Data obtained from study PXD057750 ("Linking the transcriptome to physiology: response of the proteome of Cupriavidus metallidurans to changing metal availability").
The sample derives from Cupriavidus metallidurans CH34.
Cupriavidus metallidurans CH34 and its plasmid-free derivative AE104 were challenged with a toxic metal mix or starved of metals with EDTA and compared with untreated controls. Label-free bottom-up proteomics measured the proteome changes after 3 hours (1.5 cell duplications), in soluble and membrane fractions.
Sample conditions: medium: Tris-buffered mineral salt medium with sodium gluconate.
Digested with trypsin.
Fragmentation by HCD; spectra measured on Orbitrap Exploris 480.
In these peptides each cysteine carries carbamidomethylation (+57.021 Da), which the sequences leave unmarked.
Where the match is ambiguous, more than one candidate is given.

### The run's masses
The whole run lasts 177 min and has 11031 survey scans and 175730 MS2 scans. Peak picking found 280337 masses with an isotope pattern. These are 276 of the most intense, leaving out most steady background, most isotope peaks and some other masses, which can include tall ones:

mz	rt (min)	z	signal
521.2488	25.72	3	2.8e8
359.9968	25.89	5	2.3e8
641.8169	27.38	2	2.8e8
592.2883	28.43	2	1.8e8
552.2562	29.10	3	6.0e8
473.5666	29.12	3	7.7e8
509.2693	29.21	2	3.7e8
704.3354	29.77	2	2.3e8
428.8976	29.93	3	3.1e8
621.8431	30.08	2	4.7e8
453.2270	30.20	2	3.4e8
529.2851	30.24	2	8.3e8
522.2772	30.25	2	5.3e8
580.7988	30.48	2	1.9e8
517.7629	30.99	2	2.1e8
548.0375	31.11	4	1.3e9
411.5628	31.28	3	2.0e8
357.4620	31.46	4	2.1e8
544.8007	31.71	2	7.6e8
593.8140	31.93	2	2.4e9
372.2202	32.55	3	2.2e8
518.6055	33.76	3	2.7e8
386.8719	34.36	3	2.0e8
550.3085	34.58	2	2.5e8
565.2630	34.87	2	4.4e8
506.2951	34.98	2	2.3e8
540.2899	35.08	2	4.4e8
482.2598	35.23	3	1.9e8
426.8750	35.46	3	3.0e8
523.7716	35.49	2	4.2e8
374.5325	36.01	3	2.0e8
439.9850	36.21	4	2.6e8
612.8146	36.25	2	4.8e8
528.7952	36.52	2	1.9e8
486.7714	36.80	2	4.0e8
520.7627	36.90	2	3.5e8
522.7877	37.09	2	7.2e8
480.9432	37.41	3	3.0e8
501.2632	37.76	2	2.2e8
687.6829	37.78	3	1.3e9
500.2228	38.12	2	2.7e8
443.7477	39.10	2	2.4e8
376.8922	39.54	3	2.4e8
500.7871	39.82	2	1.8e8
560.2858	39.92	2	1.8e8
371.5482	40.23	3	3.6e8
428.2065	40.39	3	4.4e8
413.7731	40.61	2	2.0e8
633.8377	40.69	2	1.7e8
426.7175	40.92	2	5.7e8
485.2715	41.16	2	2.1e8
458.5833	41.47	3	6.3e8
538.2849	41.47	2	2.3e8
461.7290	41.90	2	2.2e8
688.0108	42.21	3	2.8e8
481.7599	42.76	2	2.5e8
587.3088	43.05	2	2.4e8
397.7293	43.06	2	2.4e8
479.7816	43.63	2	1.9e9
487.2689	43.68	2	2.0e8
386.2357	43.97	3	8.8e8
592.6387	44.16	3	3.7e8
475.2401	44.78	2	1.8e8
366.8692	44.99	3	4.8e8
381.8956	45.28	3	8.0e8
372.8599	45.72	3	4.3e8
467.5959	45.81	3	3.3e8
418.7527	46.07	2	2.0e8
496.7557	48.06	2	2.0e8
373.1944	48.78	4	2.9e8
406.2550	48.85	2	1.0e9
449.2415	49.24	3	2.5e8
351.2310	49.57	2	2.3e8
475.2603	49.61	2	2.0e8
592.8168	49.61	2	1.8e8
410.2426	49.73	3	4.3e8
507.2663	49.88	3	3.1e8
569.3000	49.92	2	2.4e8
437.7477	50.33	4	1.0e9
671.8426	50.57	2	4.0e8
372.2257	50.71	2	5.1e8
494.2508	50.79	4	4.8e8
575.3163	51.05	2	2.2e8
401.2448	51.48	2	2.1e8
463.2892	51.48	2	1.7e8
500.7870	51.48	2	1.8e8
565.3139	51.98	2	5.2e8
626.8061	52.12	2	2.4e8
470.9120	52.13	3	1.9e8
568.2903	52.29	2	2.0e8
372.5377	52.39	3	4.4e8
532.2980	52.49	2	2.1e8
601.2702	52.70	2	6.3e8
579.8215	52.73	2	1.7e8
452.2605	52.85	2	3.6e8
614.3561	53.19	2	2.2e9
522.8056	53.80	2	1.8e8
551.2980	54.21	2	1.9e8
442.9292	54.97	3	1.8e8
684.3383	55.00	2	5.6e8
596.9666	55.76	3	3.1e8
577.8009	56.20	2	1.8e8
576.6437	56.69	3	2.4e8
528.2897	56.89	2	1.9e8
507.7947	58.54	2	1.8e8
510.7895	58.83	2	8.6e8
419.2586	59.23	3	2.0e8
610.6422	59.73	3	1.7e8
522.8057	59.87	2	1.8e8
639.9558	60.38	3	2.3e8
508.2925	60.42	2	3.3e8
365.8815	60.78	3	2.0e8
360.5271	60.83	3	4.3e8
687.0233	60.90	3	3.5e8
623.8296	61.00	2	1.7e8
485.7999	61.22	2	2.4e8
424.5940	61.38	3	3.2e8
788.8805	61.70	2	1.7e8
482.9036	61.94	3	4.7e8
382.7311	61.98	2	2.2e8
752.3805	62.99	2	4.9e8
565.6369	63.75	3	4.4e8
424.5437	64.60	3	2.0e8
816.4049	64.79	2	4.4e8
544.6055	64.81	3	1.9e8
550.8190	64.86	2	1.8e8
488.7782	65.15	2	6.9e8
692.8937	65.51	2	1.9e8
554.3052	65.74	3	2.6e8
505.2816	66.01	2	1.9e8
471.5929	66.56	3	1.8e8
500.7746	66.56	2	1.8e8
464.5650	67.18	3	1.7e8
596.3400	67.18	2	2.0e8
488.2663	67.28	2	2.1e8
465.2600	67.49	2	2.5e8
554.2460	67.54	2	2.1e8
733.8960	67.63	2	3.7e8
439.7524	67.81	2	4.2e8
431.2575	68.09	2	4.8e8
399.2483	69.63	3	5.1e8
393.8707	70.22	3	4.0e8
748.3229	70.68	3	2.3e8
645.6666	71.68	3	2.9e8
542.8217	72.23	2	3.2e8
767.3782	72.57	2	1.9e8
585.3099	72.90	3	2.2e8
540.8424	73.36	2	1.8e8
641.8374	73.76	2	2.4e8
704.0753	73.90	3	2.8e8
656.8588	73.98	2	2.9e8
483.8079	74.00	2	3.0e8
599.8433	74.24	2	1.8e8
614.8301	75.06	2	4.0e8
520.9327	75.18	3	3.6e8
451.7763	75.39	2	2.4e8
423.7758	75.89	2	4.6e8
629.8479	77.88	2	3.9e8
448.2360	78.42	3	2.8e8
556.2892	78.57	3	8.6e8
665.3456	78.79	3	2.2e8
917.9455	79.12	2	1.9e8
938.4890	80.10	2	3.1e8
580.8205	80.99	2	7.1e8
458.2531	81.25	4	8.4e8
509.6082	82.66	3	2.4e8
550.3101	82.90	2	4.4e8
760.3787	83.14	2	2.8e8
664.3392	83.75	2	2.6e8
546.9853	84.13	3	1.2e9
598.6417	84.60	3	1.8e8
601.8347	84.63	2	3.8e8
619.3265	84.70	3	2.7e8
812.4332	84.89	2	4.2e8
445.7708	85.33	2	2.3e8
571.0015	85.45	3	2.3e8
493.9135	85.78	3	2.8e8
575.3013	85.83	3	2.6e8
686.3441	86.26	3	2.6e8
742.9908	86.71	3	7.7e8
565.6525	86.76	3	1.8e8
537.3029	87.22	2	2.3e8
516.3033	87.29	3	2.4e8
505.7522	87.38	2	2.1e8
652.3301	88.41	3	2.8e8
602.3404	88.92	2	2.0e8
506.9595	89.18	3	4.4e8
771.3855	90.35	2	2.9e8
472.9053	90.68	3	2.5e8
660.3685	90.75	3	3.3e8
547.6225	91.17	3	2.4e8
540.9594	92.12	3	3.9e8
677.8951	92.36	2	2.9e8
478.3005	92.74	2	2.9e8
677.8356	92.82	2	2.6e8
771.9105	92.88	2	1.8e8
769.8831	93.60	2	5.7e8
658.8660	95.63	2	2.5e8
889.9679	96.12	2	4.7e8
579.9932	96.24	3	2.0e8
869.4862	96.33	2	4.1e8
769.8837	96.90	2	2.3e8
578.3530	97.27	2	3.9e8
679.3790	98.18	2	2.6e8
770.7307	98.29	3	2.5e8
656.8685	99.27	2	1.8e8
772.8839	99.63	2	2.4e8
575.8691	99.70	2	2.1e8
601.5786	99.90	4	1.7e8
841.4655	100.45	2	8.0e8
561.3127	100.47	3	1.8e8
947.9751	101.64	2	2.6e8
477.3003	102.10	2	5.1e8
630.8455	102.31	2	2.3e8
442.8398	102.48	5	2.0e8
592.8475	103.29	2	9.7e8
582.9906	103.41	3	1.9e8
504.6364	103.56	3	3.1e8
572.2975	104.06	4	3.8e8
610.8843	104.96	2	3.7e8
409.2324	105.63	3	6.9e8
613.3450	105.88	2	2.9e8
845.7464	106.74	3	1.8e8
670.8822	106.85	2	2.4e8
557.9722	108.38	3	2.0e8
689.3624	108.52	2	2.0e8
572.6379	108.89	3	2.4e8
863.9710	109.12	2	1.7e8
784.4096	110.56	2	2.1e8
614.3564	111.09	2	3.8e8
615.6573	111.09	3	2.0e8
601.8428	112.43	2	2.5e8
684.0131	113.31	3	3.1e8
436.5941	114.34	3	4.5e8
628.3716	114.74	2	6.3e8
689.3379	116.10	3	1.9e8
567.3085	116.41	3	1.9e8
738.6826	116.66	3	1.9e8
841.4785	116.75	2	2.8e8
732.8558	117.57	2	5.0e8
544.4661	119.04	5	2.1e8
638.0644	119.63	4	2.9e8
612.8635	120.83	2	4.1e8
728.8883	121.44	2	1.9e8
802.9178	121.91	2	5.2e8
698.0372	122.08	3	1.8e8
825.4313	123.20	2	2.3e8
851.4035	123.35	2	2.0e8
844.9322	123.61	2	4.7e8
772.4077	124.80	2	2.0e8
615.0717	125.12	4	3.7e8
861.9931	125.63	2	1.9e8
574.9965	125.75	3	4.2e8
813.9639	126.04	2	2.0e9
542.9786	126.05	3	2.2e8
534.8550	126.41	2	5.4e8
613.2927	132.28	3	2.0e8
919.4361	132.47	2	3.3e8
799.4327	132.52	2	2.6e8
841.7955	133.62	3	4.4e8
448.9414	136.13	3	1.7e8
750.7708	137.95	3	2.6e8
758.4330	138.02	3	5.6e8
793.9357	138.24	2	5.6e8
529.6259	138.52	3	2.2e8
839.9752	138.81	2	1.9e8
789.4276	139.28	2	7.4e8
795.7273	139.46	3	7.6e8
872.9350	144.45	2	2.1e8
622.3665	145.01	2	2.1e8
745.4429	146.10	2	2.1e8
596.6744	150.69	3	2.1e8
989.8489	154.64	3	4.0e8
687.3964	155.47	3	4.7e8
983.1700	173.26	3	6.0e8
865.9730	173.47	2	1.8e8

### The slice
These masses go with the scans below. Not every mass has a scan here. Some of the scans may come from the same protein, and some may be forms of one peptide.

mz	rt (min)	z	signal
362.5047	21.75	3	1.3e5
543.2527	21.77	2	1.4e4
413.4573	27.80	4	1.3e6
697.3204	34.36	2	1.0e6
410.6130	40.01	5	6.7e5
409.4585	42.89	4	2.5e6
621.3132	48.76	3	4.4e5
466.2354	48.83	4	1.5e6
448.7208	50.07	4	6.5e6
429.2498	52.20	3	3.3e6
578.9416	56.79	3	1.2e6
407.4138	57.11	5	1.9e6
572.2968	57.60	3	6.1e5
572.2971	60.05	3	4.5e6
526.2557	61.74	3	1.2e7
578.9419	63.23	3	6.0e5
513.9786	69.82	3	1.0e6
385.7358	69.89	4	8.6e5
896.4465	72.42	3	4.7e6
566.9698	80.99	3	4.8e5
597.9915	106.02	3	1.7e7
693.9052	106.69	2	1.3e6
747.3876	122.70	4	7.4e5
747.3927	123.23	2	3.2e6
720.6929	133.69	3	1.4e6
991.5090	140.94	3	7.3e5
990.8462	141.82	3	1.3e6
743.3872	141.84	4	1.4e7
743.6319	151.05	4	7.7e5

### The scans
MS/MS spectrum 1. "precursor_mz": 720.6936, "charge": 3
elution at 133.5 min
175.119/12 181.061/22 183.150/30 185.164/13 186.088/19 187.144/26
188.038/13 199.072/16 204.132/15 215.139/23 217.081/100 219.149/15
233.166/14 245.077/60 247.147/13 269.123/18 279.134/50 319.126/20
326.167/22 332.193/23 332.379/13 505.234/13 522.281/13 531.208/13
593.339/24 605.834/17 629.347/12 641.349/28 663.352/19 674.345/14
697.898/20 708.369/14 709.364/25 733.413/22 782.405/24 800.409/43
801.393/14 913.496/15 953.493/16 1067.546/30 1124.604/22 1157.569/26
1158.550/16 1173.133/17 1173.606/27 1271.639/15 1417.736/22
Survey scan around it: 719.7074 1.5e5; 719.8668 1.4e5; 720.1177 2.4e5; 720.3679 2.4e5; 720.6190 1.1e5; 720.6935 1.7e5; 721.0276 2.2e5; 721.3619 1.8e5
Candidates, best first:
  DEGQTIVFIDEIHTMVGAGK, good, 90%
Source protein: Chaperone protein ClpB (clpB, Q1LLY8)
What each peak is:
y2	204.13
y4	332.19
y7	663.35
y8	800.41
y9	913.50
y11	1157.57
y13	1417.74
y13++	709.36
b2	245.08
b5	531.21
y8-H2O	782.41
a2	217.08
int(GAG)	186.09
int(FIDE)	505.23

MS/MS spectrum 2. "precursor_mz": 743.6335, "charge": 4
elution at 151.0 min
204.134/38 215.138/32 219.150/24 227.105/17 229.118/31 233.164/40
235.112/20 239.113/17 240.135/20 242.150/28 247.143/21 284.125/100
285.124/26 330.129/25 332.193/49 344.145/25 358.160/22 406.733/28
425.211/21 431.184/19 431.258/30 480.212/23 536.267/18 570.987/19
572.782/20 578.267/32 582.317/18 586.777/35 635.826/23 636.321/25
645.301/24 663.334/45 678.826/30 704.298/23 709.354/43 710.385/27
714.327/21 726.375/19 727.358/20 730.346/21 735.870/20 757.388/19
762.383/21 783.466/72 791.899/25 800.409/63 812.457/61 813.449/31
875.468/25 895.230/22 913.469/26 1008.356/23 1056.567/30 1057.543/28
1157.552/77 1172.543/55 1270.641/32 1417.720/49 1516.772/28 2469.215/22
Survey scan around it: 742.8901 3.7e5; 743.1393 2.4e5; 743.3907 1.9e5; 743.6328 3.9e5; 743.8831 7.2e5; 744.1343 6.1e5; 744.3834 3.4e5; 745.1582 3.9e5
Compared with scan 1, the neutral mass is about 811.45 Da heavier. Shared peaks include scan 1's y2, y4, y8, y11, y13 and y13++.
Candidates, best first:
  AVLN(deam)DVAKDEGQTIVFIDEIHTMVGAGK, fair, 70%
  AVLNDVAKDEGQ(deam)TIVFIDEIHTMVGAGK, speculative, 15%
  AVLNDVAKDEGQTIVFIDEIHTMVGAGK isolated at M+1, speculative, 5%
Source protein: Chaperone protein ClpB (clpB, Q1LLY8)
What each peak is (first sequence):
y2	204.13
y4	332.19
y5	431.26
y8	800.41
y11	1157.55
y12	1270.64
y12++	635.83
y13	1417.72
y13++	709.35
y14	1516.77
b8	812.46
b8++	406.73
int(N(deam)DV)	330.13
int(LN(deam)D)	344.15
int(IDE)	358.16

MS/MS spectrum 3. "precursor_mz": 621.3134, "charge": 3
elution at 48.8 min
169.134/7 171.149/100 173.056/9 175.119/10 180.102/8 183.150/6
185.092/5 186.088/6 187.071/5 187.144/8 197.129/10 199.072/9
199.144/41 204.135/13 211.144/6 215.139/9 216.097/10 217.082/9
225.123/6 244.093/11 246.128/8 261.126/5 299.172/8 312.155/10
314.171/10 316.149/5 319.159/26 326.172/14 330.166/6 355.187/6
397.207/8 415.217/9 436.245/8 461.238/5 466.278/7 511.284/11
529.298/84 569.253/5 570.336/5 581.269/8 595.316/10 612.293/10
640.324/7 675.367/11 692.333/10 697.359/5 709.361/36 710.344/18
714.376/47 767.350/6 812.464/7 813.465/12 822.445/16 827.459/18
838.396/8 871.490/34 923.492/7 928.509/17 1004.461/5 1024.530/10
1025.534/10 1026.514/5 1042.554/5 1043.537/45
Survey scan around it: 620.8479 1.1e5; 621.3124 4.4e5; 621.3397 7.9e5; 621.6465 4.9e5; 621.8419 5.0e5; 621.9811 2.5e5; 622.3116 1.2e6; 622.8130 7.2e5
Candidates, best first:
  GELHCIGATTLNEYRK, good, 90%
Source protein: Chaperone protein ClpB (clpB, Q1LLY8)
What each peak is:
y3	466.28
y4	595.32
y5	709.36
y5++	355.19
y6	822.45
y7	923.49
y8	1024.53
b2	187.07
b7	767.35
b8	838.40
y5-NH3	692.33
y8 iso1	1025.53

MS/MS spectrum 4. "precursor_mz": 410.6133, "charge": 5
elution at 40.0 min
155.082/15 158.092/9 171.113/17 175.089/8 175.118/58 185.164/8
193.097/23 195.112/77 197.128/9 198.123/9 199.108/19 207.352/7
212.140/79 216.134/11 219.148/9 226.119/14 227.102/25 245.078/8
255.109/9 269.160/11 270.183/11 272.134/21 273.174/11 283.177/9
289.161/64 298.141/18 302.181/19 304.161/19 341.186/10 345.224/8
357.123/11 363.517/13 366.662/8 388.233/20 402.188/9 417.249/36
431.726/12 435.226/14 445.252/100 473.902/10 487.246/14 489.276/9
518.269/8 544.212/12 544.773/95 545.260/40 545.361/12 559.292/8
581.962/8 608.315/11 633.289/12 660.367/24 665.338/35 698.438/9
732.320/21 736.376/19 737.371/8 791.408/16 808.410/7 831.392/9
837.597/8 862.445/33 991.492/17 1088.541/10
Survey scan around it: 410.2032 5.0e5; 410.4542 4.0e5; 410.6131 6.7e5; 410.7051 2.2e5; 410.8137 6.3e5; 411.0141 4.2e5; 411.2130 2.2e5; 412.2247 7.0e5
Candidates, best first:
  IKM(ox)EIDSKPEAMDKLER, firm, 99%
Source protein: Chaperone protein ClpB (clpB, Q1LLY8)
What each peak is:
y1	175.12
y2	304.16
y3	417.25
y4++	273.17
y5	660.37
y6	791.41
y7	862.45
y7++	431.73
y8	991.49
y9	1088.54
y9++	544.77
y9+++	363.52
y11+++	435.23
b3++	195.11
b4	518.27
y1-NH3	158.09
y8-H2O++	487.25
int(PEA)	298.14

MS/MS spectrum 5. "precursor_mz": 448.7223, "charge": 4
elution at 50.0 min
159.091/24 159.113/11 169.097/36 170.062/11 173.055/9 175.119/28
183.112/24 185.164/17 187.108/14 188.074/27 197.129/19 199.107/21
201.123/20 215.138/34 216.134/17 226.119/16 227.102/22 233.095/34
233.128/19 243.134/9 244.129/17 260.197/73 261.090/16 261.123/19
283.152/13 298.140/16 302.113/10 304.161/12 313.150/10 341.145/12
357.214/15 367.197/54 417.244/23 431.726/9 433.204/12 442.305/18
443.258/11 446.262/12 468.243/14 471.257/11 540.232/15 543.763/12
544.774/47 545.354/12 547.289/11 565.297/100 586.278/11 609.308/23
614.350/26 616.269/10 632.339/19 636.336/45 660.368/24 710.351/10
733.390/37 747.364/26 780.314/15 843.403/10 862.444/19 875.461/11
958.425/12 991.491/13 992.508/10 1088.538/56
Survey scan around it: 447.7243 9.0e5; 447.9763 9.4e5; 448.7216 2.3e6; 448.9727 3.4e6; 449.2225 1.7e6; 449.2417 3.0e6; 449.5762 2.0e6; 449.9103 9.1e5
Against scan 4, the neutral mass is about 257.17 Da lighter. The peaks in common include scan 4's y2, y3, y5, y7, y7++, y8, y9 and y9++.
Candidates, best first:
  MEIDSKPEAMDKLER, firm, 99%
Source protein: Chaperone protein ClpB (clpB, Q1LLY8)
What each peak is:
y1	175.12
y2	304.16
y3	417.24
y5	660.37
y7	862.44
y7++	431.73
y8	991.49
y9	1088.54
y9++	544.77
b2	261.09
a2	233.10
int(PEA)	298.14
int(DKL)	357.21

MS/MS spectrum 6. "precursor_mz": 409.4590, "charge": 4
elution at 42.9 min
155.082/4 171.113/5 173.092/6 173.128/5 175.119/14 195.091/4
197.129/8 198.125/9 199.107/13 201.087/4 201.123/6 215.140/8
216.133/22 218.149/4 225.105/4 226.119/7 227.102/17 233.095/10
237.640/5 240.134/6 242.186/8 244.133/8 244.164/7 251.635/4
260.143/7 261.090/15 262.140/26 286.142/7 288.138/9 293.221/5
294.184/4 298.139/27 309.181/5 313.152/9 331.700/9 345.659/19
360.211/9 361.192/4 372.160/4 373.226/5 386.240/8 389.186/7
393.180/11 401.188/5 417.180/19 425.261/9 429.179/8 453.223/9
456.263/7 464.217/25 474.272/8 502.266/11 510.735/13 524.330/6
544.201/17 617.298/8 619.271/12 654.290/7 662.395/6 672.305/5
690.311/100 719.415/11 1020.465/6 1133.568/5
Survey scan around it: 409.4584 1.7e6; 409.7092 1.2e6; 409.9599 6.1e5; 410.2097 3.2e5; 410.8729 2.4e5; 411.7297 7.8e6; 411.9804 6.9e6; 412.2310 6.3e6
Candidates, best first:
  IKMEIDSKPEAMDK, firm, 99%
Source protein: Chaperone protein ClpB (clpB, Q1LLY8)
What each peak is:
y2	262.14
y3	393.18
y4	464.22
y6	690.31
y6++	345.66
y8++	453.22
y9	1020.47
y9++	510.74
b2	242.19
b3	373.23
b4	502.27
b4++	251.64
y6-H2O	672.31
a4	474.27
int(PEA)	298.14
int(KME)	389.19
int(PEAM)	429.18

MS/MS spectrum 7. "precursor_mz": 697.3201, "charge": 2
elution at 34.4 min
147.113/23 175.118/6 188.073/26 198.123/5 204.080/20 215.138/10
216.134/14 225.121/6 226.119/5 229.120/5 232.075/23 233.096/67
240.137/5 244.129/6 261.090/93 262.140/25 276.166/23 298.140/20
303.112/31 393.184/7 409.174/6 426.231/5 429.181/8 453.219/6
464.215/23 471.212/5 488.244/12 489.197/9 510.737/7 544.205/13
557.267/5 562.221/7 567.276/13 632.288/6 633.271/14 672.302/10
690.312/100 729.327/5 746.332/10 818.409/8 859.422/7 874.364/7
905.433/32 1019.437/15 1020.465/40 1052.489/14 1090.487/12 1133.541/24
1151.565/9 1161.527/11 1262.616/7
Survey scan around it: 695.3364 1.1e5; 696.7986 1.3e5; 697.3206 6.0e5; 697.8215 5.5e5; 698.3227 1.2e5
Against scan 6, the neutral mass is about 241.18 Da lighter. Recurring here: that scan's y2, y3, y4, y6, y8++, y9 and y9++. Moved by the same mass: scan 6's b4 to 261.09 (b2 here).
Candidates, best first:
  MEIDSKPEAMDK, firm, 99%
Source protein: Chaperone protein ClpB (clpB, Q1LLY8)
What each peak is:
y1	147.11
y2	262.14
y3	393.18
y4	464.22
y6	690.31
y7	818.41
y8	905.43
y8++	453.22
y9	1020.47
y9++	510.74
y10	1133.54
y10++	567.28
y11	1262.62
b2	261.09
b4	489.20
y2-H2O	244.13
y6-H2O	672.30
a2	233.10
int(SK-H2O)	198.12
int(SK)	216.13
int(PEA)	298.14
int(KPEA)	426.23
int(PEAM)	429.18
int(PEAMD)	544.21

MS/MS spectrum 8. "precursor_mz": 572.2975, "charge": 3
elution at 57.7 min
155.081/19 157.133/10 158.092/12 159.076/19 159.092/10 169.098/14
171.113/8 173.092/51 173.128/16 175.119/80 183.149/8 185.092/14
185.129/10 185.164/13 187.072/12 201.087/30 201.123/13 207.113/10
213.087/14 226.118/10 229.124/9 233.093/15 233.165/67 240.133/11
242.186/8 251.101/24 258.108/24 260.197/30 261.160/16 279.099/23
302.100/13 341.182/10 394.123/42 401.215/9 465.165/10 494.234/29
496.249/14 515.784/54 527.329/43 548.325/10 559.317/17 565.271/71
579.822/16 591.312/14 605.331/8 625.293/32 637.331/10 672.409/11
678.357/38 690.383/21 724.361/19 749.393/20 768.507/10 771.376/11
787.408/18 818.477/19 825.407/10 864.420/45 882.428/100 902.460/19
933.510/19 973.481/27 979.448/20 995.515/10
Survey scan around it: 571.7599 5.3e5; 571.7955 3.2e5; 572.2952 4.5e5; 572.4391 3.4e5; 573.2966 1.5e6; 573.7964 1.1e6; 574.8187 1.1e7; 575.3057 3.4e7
Candidates, best first:
  AEGAIDAGN(deam)M(ox)LKPALAR, good, 95%
Source protein: Chaperone protein ClpB (clpB, Q1LLY8)
What each peak is:
y1	175.12
y5	527.33
y7	768.51
y9++	515.78
y11++	579.82
y12++	637.33
b2	201.09
b3	258.11
y1-NH3	158.09
y12-CH4SO++	605.33
y15-NH3++	749.39
a2	173.09

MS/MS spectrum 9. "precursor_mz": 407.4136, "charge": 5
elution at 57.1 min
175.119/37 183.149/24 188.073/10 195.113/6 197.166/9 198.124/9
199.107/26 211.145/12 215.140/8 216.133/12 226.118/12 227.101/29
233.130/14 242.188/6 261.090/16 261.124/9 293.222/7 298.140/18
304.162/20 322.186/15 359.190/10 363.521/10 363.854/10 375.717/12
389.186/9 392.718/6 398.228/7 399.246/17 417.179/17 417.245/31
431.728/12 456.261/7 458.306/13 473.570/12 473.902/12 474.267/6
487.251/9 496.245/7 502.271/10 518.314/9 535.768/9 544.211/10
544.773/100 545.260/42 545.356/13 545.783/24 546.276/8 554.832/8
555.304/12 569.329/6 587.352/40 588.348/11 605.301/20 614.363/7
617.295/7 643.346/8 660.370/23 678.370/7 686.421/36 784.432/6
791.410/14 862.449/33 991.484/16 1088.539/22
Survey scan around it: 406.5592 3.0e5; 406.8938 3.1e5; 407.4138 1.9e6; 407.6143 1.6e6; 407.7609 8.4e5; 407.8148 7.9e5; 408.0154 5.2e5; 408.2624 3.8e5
Compared with scan 4, this peptide measures about 16.00 Da lighter. Shared peaks include that scan's y5, y6, y7, y7++, y8, y9, y9++ and y9+++. Shifted by that mass: that scan's b4 to 502.27.
Candidates, best first:
  IKMEIDSKPEAMDKLER, firm, 99%
Source protein: Chaperone protein ClpB (clpB, Q1LLY8)
What each peak is:
y1	175.12
y2	304.16
y3	417.25
y5	660.37
y6	791.41
y7	862.45
y7++	431.73
y8	991.48
y8++	496.25
y9	1088.54
y9++	544.77
y9+++	363.52
y12+++	473.57
b2	242.19
b4	502.27
y5-NH3	643.35
y8-H2O++	487.25
y9-H2O++	535.77
int(PEA)	298.14
int(KME)	389.19
int(PEAMD)	544.21
y9+++ iso1	363.85
y12+++ iso1	473.90

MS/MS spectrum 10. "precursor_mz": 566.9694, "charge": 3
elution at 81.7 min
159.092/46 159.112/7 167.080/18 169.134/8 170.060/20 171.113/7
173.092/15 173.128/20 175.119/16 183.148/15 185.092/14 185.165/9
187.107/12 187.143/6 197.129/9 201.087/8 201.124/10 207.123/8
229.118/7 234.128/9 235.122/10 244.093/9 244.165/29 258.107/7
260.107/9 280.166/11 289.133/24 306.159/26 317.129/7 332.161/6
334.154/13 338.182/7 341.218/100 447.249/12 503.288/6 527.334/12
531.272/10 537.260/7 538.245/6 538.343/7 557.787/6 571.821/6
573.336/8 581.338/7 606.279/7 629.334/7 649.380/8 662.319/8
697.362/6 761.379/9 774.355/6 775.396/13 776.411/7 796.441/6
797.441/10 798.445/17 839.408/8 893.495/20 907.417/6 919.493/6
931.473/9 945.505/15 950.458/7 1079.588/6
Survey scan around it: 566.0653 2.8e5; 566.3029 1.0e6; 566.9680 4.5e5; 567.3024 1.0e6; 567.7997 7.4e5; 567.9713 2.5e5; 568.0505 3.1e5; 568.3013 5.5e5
Candidates, best first:
  AEGAIDAGN(deam)MLKPALAR, tentative, 45%
Source protein: Chaperone protein ClpB (clpB, Q1LLY8), if the peptide is right
What each peak is:
y1	175.12
y5	527.33
y11++	571.82
y12++	629.33
b2	201.09
b3	258.11
b14-NH3++	662.32
a2	173.09

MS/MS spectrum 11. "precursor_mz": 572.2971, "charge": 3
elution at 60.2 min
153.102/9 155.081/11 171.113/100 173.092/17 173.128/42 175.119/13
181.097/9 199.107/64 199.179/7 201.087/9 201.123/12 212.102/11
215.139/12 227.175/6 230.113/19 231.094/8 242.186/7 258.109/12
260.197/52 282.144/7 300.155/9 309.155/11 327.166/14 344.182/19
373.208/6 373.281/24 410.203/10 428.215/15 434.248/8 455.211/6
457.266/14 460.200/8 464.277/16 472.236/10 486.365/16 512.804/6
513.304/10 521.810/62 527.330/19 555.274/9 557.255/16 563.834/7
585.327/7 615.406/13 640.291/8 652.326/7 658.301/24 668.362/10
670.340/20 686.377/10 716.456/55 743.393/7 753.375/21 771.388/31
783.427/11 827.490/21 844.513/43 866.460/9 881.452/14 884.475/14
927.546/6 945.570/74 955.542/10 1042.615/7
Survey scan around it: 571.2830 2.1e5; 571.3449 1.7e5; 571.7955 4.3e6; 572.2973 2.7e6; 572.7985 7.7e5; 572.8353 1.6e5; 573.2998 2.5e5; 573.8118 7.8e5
Candidates, best first: no confident match

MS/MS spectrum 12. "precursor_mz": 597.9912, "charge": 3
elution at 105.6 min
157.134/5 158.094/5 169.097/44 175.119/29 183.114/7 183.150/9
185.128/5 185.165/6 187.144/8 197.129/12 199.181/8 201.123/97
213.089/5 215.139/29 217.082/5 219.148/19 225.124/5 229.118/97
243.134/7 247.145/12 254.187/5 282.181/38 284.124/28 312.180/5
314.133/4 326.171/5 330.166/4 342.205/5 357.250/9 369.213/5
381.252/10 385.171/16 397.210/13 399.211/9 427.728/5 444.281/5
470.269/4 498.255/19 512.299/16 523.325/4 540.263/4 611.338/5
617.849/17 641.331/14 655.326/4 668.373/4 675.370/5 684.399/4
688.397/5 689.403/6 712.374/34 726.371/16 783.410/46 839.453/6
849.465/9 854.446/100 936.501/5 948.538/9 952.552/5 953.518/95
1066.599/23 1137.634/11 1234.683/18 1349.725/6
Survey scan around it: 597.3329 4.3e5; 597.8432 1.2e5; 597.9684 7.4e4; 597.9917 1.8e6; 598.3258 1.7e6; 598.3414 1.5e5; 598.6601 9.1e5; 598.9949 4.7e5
Candidates, best first:
  VEITDPAIVAAAELSHR, firm, 99%
Source protein: Chaperone protein ClpB (clpB, Q1LLY8)
What each peak is:
y1	175.12
y2	312.18
y3	399.21
y4	512.30
y5	641.33
y6	712.37
y7	783.41
y8	854.45
y8++	427.73
y9	953.52
y10	1066.60
y11	1137.63
y12	1234.68
y12++	617.85
y13	1349.73
y13++	675.37
b2	229.12
b3	342.21
b6	655.33
b7	726.37
b8	839.45
y1-NH3	158.09
y9-NH3	936.50
b5-H2O	540.26
a2	201.12
int(AI-CO)	157.13
int(PA)	169.10
int(AI)	185.13
int(IT-CO)	187.14
int(IT-H2O)	197.13
int(IT)	215.14
int(TD)	217.08
int(EI-H2O)	225.12
int(EI)	243.13
int(PAI)	282.18
int(DPA)	284.12
int(TDP)	314.13
int(ITD)	330.17
int(PAIV)	381.25
int(TDPA)	385.17
int(DPAI)	397.21
int(PAIVAA)	523.33

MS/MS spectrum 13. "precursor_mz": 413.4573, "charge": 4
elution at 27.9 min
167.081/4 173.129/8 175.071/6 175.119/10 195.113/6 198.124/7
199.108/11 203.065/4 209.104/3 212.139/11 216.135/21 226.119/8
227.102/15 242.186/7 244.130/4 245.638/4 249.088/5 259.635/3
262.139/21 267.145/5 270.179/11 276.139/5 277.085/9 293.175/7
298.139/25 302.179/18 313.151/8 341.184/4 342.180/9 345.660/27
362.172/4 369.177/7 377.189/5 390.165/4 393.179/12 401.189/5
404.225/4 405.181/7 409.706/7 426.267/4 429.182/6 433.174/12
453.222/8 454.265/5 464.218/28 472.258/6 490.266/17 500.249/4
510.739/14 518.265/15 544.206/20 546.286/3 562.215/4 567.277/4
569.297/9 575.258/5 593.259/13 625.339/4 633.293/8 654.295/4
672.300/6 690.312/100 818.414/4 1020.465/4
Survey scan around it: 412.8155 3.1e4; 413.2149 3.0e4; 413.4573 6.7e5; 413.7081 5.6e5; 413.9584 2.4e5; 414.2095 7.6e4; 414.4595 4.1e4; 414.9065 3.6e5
Compared with scan 6, the neutral mass is about 15.99 Da heavier. The peaks in common include that scan's y2, y3, y4, y6, y6++, y8++, y9 and y9++. Moved by the same mass, divided by the ion's charge: scan 6's b4 to 518.27, b4++ to 259.64.
Candidates, best first:
  IKM(ox)EIDSKPEAMDK, firm, 99%
Source protein: Chaperone protein ClpB (clpB, Q1LLY8)
What each peak is:
y2	262.14
y3	393.18
y4	464.22
y5	593.26
y6	690.31
y6++	345.66
y7	818.41
y7++	409.71
y8++	453.22
y9	1020.47
y9++	510.74
y10++	567.28
b2	242.19
b3++	195.11
b4	518.27
b4++	259.64
y2-H2O	244.13
y6-H2O	672.30
y7-NH3++	401.19
b4-CH4SO	454.27
b4-H2O	500.25
a4	490.27
int(DS-CO)	175.07
int(SK-H2O)	198.12
int(PE-CO)	199.11
int(DS)	203.07
int(SK)	216.14
int(PE)	227.10
int(M(ox)E-CO)	249.09
int(KM(ox))	276.14
int(M(ox)E)	277.09
int(PEA)	298.14
int(KM(ox)E)	405.18
int(PEAM)	429.18
int(PEAMD)	544.21

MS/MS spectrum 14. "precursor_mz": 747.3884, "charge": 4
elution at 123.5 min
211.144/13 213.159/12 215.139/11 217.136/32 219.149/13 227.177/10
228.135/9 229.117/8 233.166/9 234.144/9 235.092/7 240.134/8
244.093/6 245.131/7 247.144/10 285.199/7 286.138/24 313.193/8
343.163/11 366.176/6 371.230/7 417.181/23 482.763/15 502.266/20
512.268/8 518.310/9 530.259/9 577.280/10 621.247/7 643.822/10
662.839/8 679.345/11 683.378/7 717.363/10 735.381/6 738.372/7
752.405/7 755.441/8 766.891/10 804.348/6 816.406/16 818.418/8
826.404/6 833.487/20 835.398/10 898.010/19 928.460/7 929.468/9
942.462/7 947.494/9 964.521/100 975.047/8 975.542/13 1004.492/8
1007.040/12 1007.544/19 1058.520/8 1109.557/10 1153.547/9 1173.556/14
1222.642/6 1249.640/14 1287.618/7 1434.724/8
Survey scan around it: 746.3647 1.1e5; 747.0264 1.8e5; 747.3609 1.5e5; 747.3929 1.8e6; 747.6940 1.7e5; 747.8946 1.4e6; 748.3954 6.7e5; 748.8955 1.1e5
Candidates, best first:
  AVLNDVAKDEGQTIVFIDEIHTM(ox)VGAGK, good, 90%
Source protein: Chaperone protein ClpB (clpB, Q1LLY8)
What each peak is:
y7	679.35
y8	816.41
y10	1058.52
y11	1173.56
y12++	643.82
y13++	717.36
y14++	766.89
b7	683.38
b26+++	928.46
b27+++	947.49
y8-CH4SO	752.41
y11-CH4SO	1109.56
y12-CH4SO	1222.64
y17-NH3++	929.47

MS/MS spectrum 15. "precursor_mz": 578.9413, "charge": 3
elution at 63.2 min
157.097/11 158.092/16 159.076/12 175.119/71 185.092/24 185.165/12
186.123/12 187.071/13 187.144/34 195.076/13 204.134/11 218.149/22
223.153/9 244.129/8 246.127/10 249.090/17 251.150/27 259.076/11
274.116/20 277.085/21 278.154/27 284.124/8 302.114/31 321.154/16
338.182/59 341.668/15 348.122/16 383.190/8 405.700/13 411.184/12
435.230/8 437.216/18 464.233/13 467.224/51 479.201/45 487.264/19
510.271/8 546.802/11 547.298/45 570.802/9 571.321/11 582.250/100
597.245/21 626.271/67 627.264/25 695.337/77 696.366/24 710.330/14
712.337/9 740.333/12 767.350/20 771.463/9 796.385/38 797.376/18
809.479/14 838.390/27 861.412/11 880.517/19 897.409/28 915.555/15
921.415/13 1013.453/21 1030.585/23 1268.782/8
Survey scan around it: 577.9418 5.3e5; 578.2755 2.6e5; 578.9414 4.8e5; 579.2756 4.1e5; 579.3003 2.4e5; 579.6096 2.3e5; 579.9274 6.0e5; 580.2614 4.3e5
Compared with scan 3, this peptide measures about 127.12 Da lighter. Shared peaks include that scan's b2, b7 and b8. Shifted by that mass: that scan's y5 to 582.25 (y4 here), y6 to 695.34 (y5 here), y7 to 796.39 (y6 here).
Candidates, best first:
  GELHCIGATTLN(deam)EYR, firm, 99%
Source protein: Chaperone protein ClpB (clpB, Q1LLY8)
What each peak is:
y1	175.12
y2	338.18
y3	467.22
y4	582.25
y5	695.34
y6	796.39
b2	187.07
b4	437.22
b5	597.25
b6	710.33
b7	767.35
b8	838.39
y1-NH3	158.09
y2-NH3	321.15
b9-H2O	921.42
a2	159.08
int(LHC)	411.18

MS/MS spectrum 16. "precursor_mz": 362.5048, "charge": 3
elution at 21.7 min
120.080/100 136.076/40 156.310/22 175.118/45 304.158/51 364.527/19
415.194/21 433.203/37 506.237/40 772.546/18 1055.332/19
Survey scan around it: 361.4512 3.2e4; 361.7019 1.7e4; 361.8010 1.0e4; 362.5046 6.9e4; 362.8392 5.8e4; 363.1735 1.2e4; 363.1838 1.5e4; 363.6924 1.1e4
Candidates, best first:
  YRGEFEER, good, 90%
Source protein: Chaperone protein ClpB (clpB, Q1LLY8)
What each peak is:
y1	175.12
y2	304.16
y3	433.20
b4	506.24
y3-H2O	415.19
imm(F)	120.08
imm(Y)	136.08

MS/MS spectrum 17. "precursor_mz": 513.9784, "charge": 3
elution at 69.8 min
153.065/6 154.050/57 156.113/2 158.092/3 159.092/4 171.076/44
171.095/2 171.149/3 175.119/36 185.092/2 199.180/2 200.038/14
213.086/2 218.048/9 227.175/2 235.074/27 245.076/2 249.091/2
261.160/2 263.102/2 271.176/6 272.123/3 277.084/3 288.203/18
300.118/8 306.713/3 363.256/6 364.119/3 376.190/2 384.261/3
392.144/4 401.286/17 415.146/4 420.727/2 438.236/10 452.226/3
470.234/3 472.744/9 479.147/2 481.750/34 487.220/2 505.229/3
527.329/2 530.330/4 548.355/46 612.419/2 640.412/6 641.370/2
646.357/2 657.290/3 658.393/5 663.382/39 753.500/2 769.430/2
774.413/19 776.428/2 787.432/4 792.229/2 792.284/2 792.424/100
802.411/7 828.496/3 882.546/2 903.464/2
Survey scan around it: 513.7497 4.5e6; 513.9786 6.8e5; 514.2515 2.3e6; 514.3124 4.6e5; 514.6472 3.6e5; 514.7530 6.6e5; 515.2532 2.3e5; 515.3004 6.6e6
Candidates, best first:
  KRLELIEQEIIR, firm, 99%
Source protein: Chaperone protein ClpB (clpB, Q1LLY8)
What each peak is:
y1	175.12
y2	288.20
y3	401.29
y4	530.33
y5	658.39
y6	787.43
b4	527.33
b5	640.41
b6	753.50
b7	882.55
y1-NH3	158.09
y2-NH3	271.18
y3-NH3	384.26
a5	612.42
Probably co-isolated: SM(ox)EDFLIR, charge 2, m/z 513.75; its peaks: b2 235.07, b3 364.12, b4 479.15, y4 548.36, y5 663.38, y6 792.42

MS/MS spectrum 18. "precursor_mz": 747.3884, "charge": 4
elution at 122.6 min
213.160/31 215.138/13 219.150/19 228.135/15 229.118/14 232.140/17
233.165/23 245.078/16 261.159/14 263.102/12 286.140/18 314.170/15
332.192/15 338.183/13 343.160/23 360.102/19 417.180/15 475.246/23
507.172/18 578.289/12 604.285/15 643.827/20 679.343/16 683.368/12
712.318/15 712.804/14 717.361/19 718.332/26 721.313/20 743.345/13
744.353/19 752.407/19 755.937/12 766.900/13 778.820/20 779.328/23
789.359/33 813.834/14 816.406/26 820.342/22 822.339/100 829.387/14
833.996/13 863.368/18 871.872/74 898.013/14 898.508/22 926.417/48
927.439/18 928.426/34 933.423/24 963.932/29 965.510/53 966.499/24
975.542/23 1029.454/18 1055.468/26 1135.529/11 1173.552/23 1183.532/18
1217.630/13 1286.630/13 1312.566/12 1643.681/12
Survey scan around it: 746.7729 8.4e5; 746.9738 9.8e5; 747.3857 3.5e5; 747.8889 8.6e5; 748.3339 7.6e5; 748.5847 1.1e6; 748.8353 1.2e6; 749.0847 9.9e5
Same precursor as scan 14. Shared peaks include that scan's b7, y7, y8, y11, y12++, y13++ and y14++.
Candidates, best first:
  AVLNDVAKDEGQTIVFIDEIHTM(ox)VGAGK, good, 90%
Source protein: Chaperone protein ClpB (clpB, Q1LLY8)
What each peak is:
y4	332.19
y6	578.29
y7	679.34
y8	816.41
y11	1173.55
y12	1286.63
y12++	643.83
y13++	717.36
y14++	766.90
y18++	966.50
b7	683.37
y8-CH4SO	752.41
Probably co-isolated: AEIFDEDIMAIVSDEEQEHANEHYR, charge 4, m/z 748.33; its peaks: b3 314.17, y2 338.18, y4 604.29, y6 789.36, y7 926.42, b8 933.42, y8 1055.47, y10 1312.57

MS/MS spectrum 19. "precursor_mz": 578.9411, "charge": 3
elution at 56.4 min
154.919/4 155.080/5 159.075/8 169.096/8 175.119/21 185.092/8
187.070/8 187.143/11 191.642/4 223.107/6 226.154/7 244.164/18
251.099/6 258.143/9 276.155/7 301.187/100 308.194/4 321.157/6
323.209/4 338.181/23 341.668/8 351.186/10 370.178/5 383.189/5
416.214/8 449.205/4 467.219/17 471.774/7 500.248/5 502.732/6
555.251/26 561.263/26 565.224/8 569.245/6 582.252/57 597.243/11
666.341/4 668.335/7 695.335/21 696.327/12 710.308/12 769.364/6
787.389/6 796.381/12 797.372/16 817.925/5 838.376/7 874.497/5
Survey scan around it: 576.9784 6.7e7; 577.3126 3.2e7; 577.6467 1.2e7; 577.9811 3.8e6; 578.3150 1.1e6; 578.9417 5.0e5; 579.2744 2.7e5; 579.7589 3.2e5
Same precursor as scan 15, but 7 min earlier. Shared peaks include scan 15's b5, b8, y1, y2, y3, y4, y5 and y6.
Candidates, best first:
  GELHCIGATTLN(deam)EYR, firm, 99%
Source protein: Chaperone protein ClpB (clpB, Q1LLY8)
What each peak is:
y1	175.12
y2	338.18
y3	467.22
y4	582.25
y5	695.34
y6	796.38
b2	187.07
b5	597.24
b8	838.38
y2-NH3	321.16
y4-NH3	565.22
a2	159.08
a5	569.25

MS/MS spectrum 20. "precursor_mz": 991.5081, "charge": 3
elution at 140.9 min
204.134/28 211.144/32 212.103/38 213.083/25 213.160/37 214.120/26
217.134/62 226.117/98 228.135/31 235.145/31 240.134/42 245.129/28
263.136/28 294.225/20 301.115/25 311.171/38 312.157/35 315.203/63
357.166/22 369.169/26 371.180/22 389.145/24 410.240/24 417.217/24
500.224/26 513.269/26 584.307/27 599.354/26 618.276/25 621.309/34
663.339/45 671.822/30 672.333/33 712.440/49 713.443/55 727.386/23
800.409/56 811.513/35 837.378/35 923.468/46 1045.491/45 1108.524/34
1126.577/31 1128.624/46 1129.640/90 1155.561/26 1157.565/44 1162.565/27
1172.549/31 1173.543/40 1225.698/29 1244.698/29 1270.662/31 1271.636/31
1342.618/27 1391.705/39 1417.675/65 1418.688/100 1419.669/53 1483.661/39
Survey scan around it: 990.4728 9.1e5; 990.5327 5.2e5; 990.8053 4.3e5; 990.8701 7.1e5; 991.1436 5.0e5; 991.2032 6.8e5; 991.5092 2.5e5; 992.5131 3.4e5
Candidates, best first:
  AVLNDVAKDEGQ(deam)TIVFIDEIHTMVGAGK isolated at M+1, fair, 70%
  AVLN(deam)DVAKDEGQTIVFIDEIHTMVGAGK isolated at M+1, speculative, 10%
Source protein: Chaperone protein ClpB (clpB, Q1LLY8)
What each peak is (first sequence):
y2	204.13
y7	663.34
y8	800.41
y11	1157.57
y12	1270.66
b5	513.27
b12++	621.31
b13++	671.82

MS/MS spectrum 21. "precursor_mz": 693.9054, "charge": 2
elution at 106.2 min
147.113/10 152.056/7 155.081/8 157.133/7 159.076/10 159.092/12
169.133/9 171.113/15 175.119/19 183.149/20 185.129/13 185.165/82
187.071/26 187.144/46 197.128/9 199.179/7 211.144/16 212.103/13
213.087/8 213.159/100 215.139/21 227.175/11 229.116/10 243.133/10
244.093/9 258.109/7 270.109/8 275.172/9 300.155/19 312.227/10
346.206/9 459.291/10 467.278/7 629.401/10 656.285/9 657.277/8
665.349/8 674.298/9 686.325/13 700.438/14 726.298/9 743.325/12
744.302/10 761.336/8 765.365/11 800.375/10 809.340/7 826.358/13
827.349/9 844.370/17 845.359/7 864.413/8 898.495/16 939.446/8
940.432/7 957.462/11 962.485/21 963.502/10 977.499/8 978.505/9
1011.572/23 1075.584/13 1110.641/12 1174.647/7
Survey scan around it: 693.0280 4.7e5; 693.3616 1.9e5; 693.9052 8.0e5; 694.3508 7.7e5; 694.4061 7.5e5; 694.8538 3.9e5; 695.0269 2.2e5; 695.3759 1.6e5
Candidates, best first:
  VLVLDM(ox)AGLLAGAK, firm, 99%
Source protein: Chaperone protein ClpB (clpB, Q1LLY8)
What each peak is:
y1	147.11
y3	275.17
y4	346.21
y5	459.29
y7	629.40
y8	700.44
y10	962.49
y11	1075.58
y12	1174.65
b2	213.16
b3	312.23
y10-CH4SO	898.50
a2	185.17

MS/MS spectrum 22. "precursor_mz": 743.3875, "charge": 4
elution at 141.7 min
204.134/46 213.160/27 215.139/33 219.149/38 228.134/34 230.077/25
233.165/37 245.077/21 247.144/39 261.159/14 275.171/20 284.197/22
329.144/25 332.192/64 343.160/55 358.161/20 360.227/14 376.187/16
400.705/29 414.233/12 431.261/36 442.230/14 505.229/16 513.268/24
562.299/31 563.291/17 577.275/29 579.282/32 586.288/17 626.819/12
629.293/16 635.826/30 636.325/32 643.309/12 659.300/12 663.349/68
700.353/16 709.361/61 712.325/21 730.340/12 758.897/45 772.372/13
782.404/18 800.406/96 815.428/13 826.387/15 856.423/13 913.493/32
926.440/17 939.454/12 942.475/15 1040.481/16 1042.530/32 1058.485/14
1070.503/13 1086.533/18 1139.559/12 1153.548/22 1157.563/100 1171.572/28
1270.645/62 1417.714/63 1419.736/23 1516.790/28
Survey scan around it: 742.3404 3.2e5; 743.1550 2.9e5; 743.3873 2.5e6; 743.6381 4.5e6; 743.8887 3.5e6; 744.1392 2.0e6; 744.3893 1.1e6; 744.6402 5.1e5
Relative to scan 14, the neutral mass is about 16.00 Da lighter. Shifted by that mass, divided by the ion's charge: that scan's y7 to 663.35, y8 to 800.41, y10 to 1042.53, y11 to 1157.56, y12++ to 635.83.
Candidates, best first:
  AVLNDVAKDEGQTIVFIDEIHTMVGAGK, firm, 99%
Source protein: Chaperone protein ClpB (clpB, Q1LLY8)
What each peak is:
y2	204.13
y3	275.17
y4	332.19
y5	431.26
y6	562.30
y7	663.35
y8	800.41
y8++	400.71
y9	913.49
y10	1042.53
y11	1157.56
y11++	579.28
y12	1270.65
y12++	635.83
y13	1417.71
y13++	709.36
y14	1516.79
y14++	758.90
y15++	815.43
b3	284.20
b5	513.27
y5-NH3	414.23
y8-H2O	782.40
y11-H2O	1139.56
y12-H2O++	626.82
y13-H2O++	700.35
int(VL)	213.16
int(TI)	215.14
int(VF-CO)	219.15
int(LN)	228.13
int(ND)	230.08
int(FI-CO)	233.17
int(DE)	245.08
int(VF)	247.14
int(FI)	261.16
int(NDV)	329.14
int(LND)	343.16
int(IDE)	358.16
int(IVF)	360.23
int(FID)	376.19
int(VLND)	442.23
int(FIDE)	505.23
y12++ iso1	636.33

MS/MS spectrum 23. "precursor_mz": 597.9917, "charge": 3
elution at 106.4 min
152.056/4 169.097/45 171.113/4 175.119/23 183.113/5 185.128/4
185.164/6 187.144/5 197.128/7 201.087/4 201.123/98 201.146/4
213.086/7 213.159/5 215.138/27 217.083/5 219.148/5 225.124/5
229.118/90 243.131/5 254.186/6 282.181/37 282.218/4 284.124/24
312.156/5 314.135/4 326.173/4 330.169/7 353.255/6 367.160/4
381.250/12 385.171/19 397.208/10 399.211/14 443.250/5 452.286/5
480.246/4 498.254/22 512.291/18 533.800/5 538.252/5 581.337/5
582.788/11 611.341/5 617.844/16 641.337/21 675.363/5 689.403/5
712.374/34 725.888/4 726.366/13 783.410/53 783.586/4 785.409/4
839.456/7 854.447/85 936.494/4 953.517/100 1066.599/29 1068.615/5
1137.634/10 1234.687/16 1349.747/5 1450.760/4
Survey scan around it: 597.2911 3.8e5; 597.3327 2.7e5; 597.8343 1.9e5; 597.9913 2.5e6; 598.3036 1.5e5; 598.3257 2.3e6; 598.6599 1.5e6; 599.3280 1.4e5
The same precursor as scan 12. Recurring here: scan 12's y7, y8, y9, y10, y11, y12, y12++ and y13++.
Candidates, best first:
  VEITDPAIVAAAELSHR, firm, 99%
Source protein: Chaperone protein ClpB (clpB, Q1LLY8)
What each peak is:
y1	175.12
y3	399.21
y4	512.29
y5	641.34
y6	712.37
y7	783.41
y8	854.45
y9	953.52
y10	1066.60
y10++	533.80
y11	1137.63
y12	1234.69
y12++	617.84
y13++	675.36
y14	1450.76
y14++	725.89
b2	229.12
b4	443.25
b7	726.37
b8	839.46
y9-NH3	936.49
a2	201.12
int(PA)	169.10
int(VA)	171.11
int(AI)	185.13
int(IV-CO)	185.16
int(IT-CO)	187.14
int(IT-H2O)	197.13
int(AE)	201.09
int(DP)	213.09
int(IV)	213.16
int(IT)	215.14
int(TD)	217.08
int(EI-H2O)	225.12
int(EI)	243.13
int(PAI)	282.18
int(DPA)	284.12
int(ITD-H2O)	312.16
int(TDP)	314.14
int(ITD)	330.17
int(PAIV)	381.25
int(TDPA)	385.17
int(DPAI)	397.21
int(PAIVA)	452.29

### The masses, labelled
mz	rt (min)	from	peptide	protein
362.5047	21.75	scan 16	YRGEFEER	clpB
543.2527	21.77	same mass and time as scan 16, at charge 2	YRGEFEER	clpB
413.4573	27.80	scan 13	IKM(ox)EIDSKPEAMDK	clpB
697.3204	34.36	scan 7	MEIDSKPEAMDK	clpB
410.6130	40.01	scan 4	IKM(ox)EIDSKPEAMDKLER	clpB
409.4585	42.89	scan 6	IKMEIDSKPEAMDK	clpB
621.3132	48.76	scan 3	GELHCIGATTLNEYRK	clpB
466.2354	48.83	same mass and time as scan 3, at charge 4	GELHCIGATTLNEYRK	clpB
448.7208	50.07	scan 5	MEIDSKPEAMDKLER	clpB
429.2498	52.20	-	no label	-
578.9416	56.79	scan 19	GELHCIGATTLN(deam)EYR	clpB
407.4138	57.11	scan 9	IKMEIDSKPEAMDKLER	clpB
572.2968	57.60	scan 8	AEGAIDAGN(deam)M(ox)LKPALAR	clpB
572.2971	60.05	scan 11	no label	-
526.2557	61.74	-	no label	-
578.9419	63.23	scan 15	GELHCIGATTLN(deam)EYR	clpB
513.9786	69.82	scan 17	KRLELIEQEIIR	clpB
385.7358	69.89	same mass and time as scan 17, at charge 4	KRLELIEQEIIR	clpB
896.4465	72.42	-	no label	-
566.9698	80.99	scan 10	AEGAIDAGN(deam)MLKPALAR (only a guess)	clpB, if the peptide is right
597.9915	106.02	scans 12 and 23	VEITDPAIVAAAELSHR	clpB
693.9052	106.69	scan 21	VLVLDM(ox)AGLLAGAK	clpB
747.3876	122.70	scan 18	AVLNDVAKDEGQTIVFIDEIHTM(ox)VGAGK	clpB
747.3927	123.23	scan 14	AVLNDVAKDEGQTIVFIDEIHTM(ox)VGAGK	clpB
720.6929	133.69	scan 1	DEGQTIVFIDEIHTMVGAGK	clpB
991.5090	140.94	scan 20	AVLNDVAKDEGQ(deam)TIVFIDEIHTMVGAGK isolated at M+1 (uncertain)	clpB
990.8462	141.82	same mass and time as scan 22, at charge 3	AVLNDVAKDEGQTIVFIDEIHTMVGAGK	clpB
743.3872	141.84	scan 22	AVLNDVAKDEGQTIVFIDEIHTMVGAGK	clpB
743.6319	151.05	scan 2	AVLN(deam)DVAKDEGQTIVFIDEIHTMVGAGK (uncertain)	clpB

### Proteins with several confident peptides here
- Scans 1, 2, 3, 4, 5, 6, 7, 8, 9, 12, 13, 14, 15, 16, 17, 18, 19, 20, 21, 22 and 23: 13 peptides of Chaperone protein ClpB (clpB, Q1LLY8). These scans cover residues 236-257, 260-320, 362-378, 400-416 and 438-449 of its 862 residues. Scan 10 may belong here too.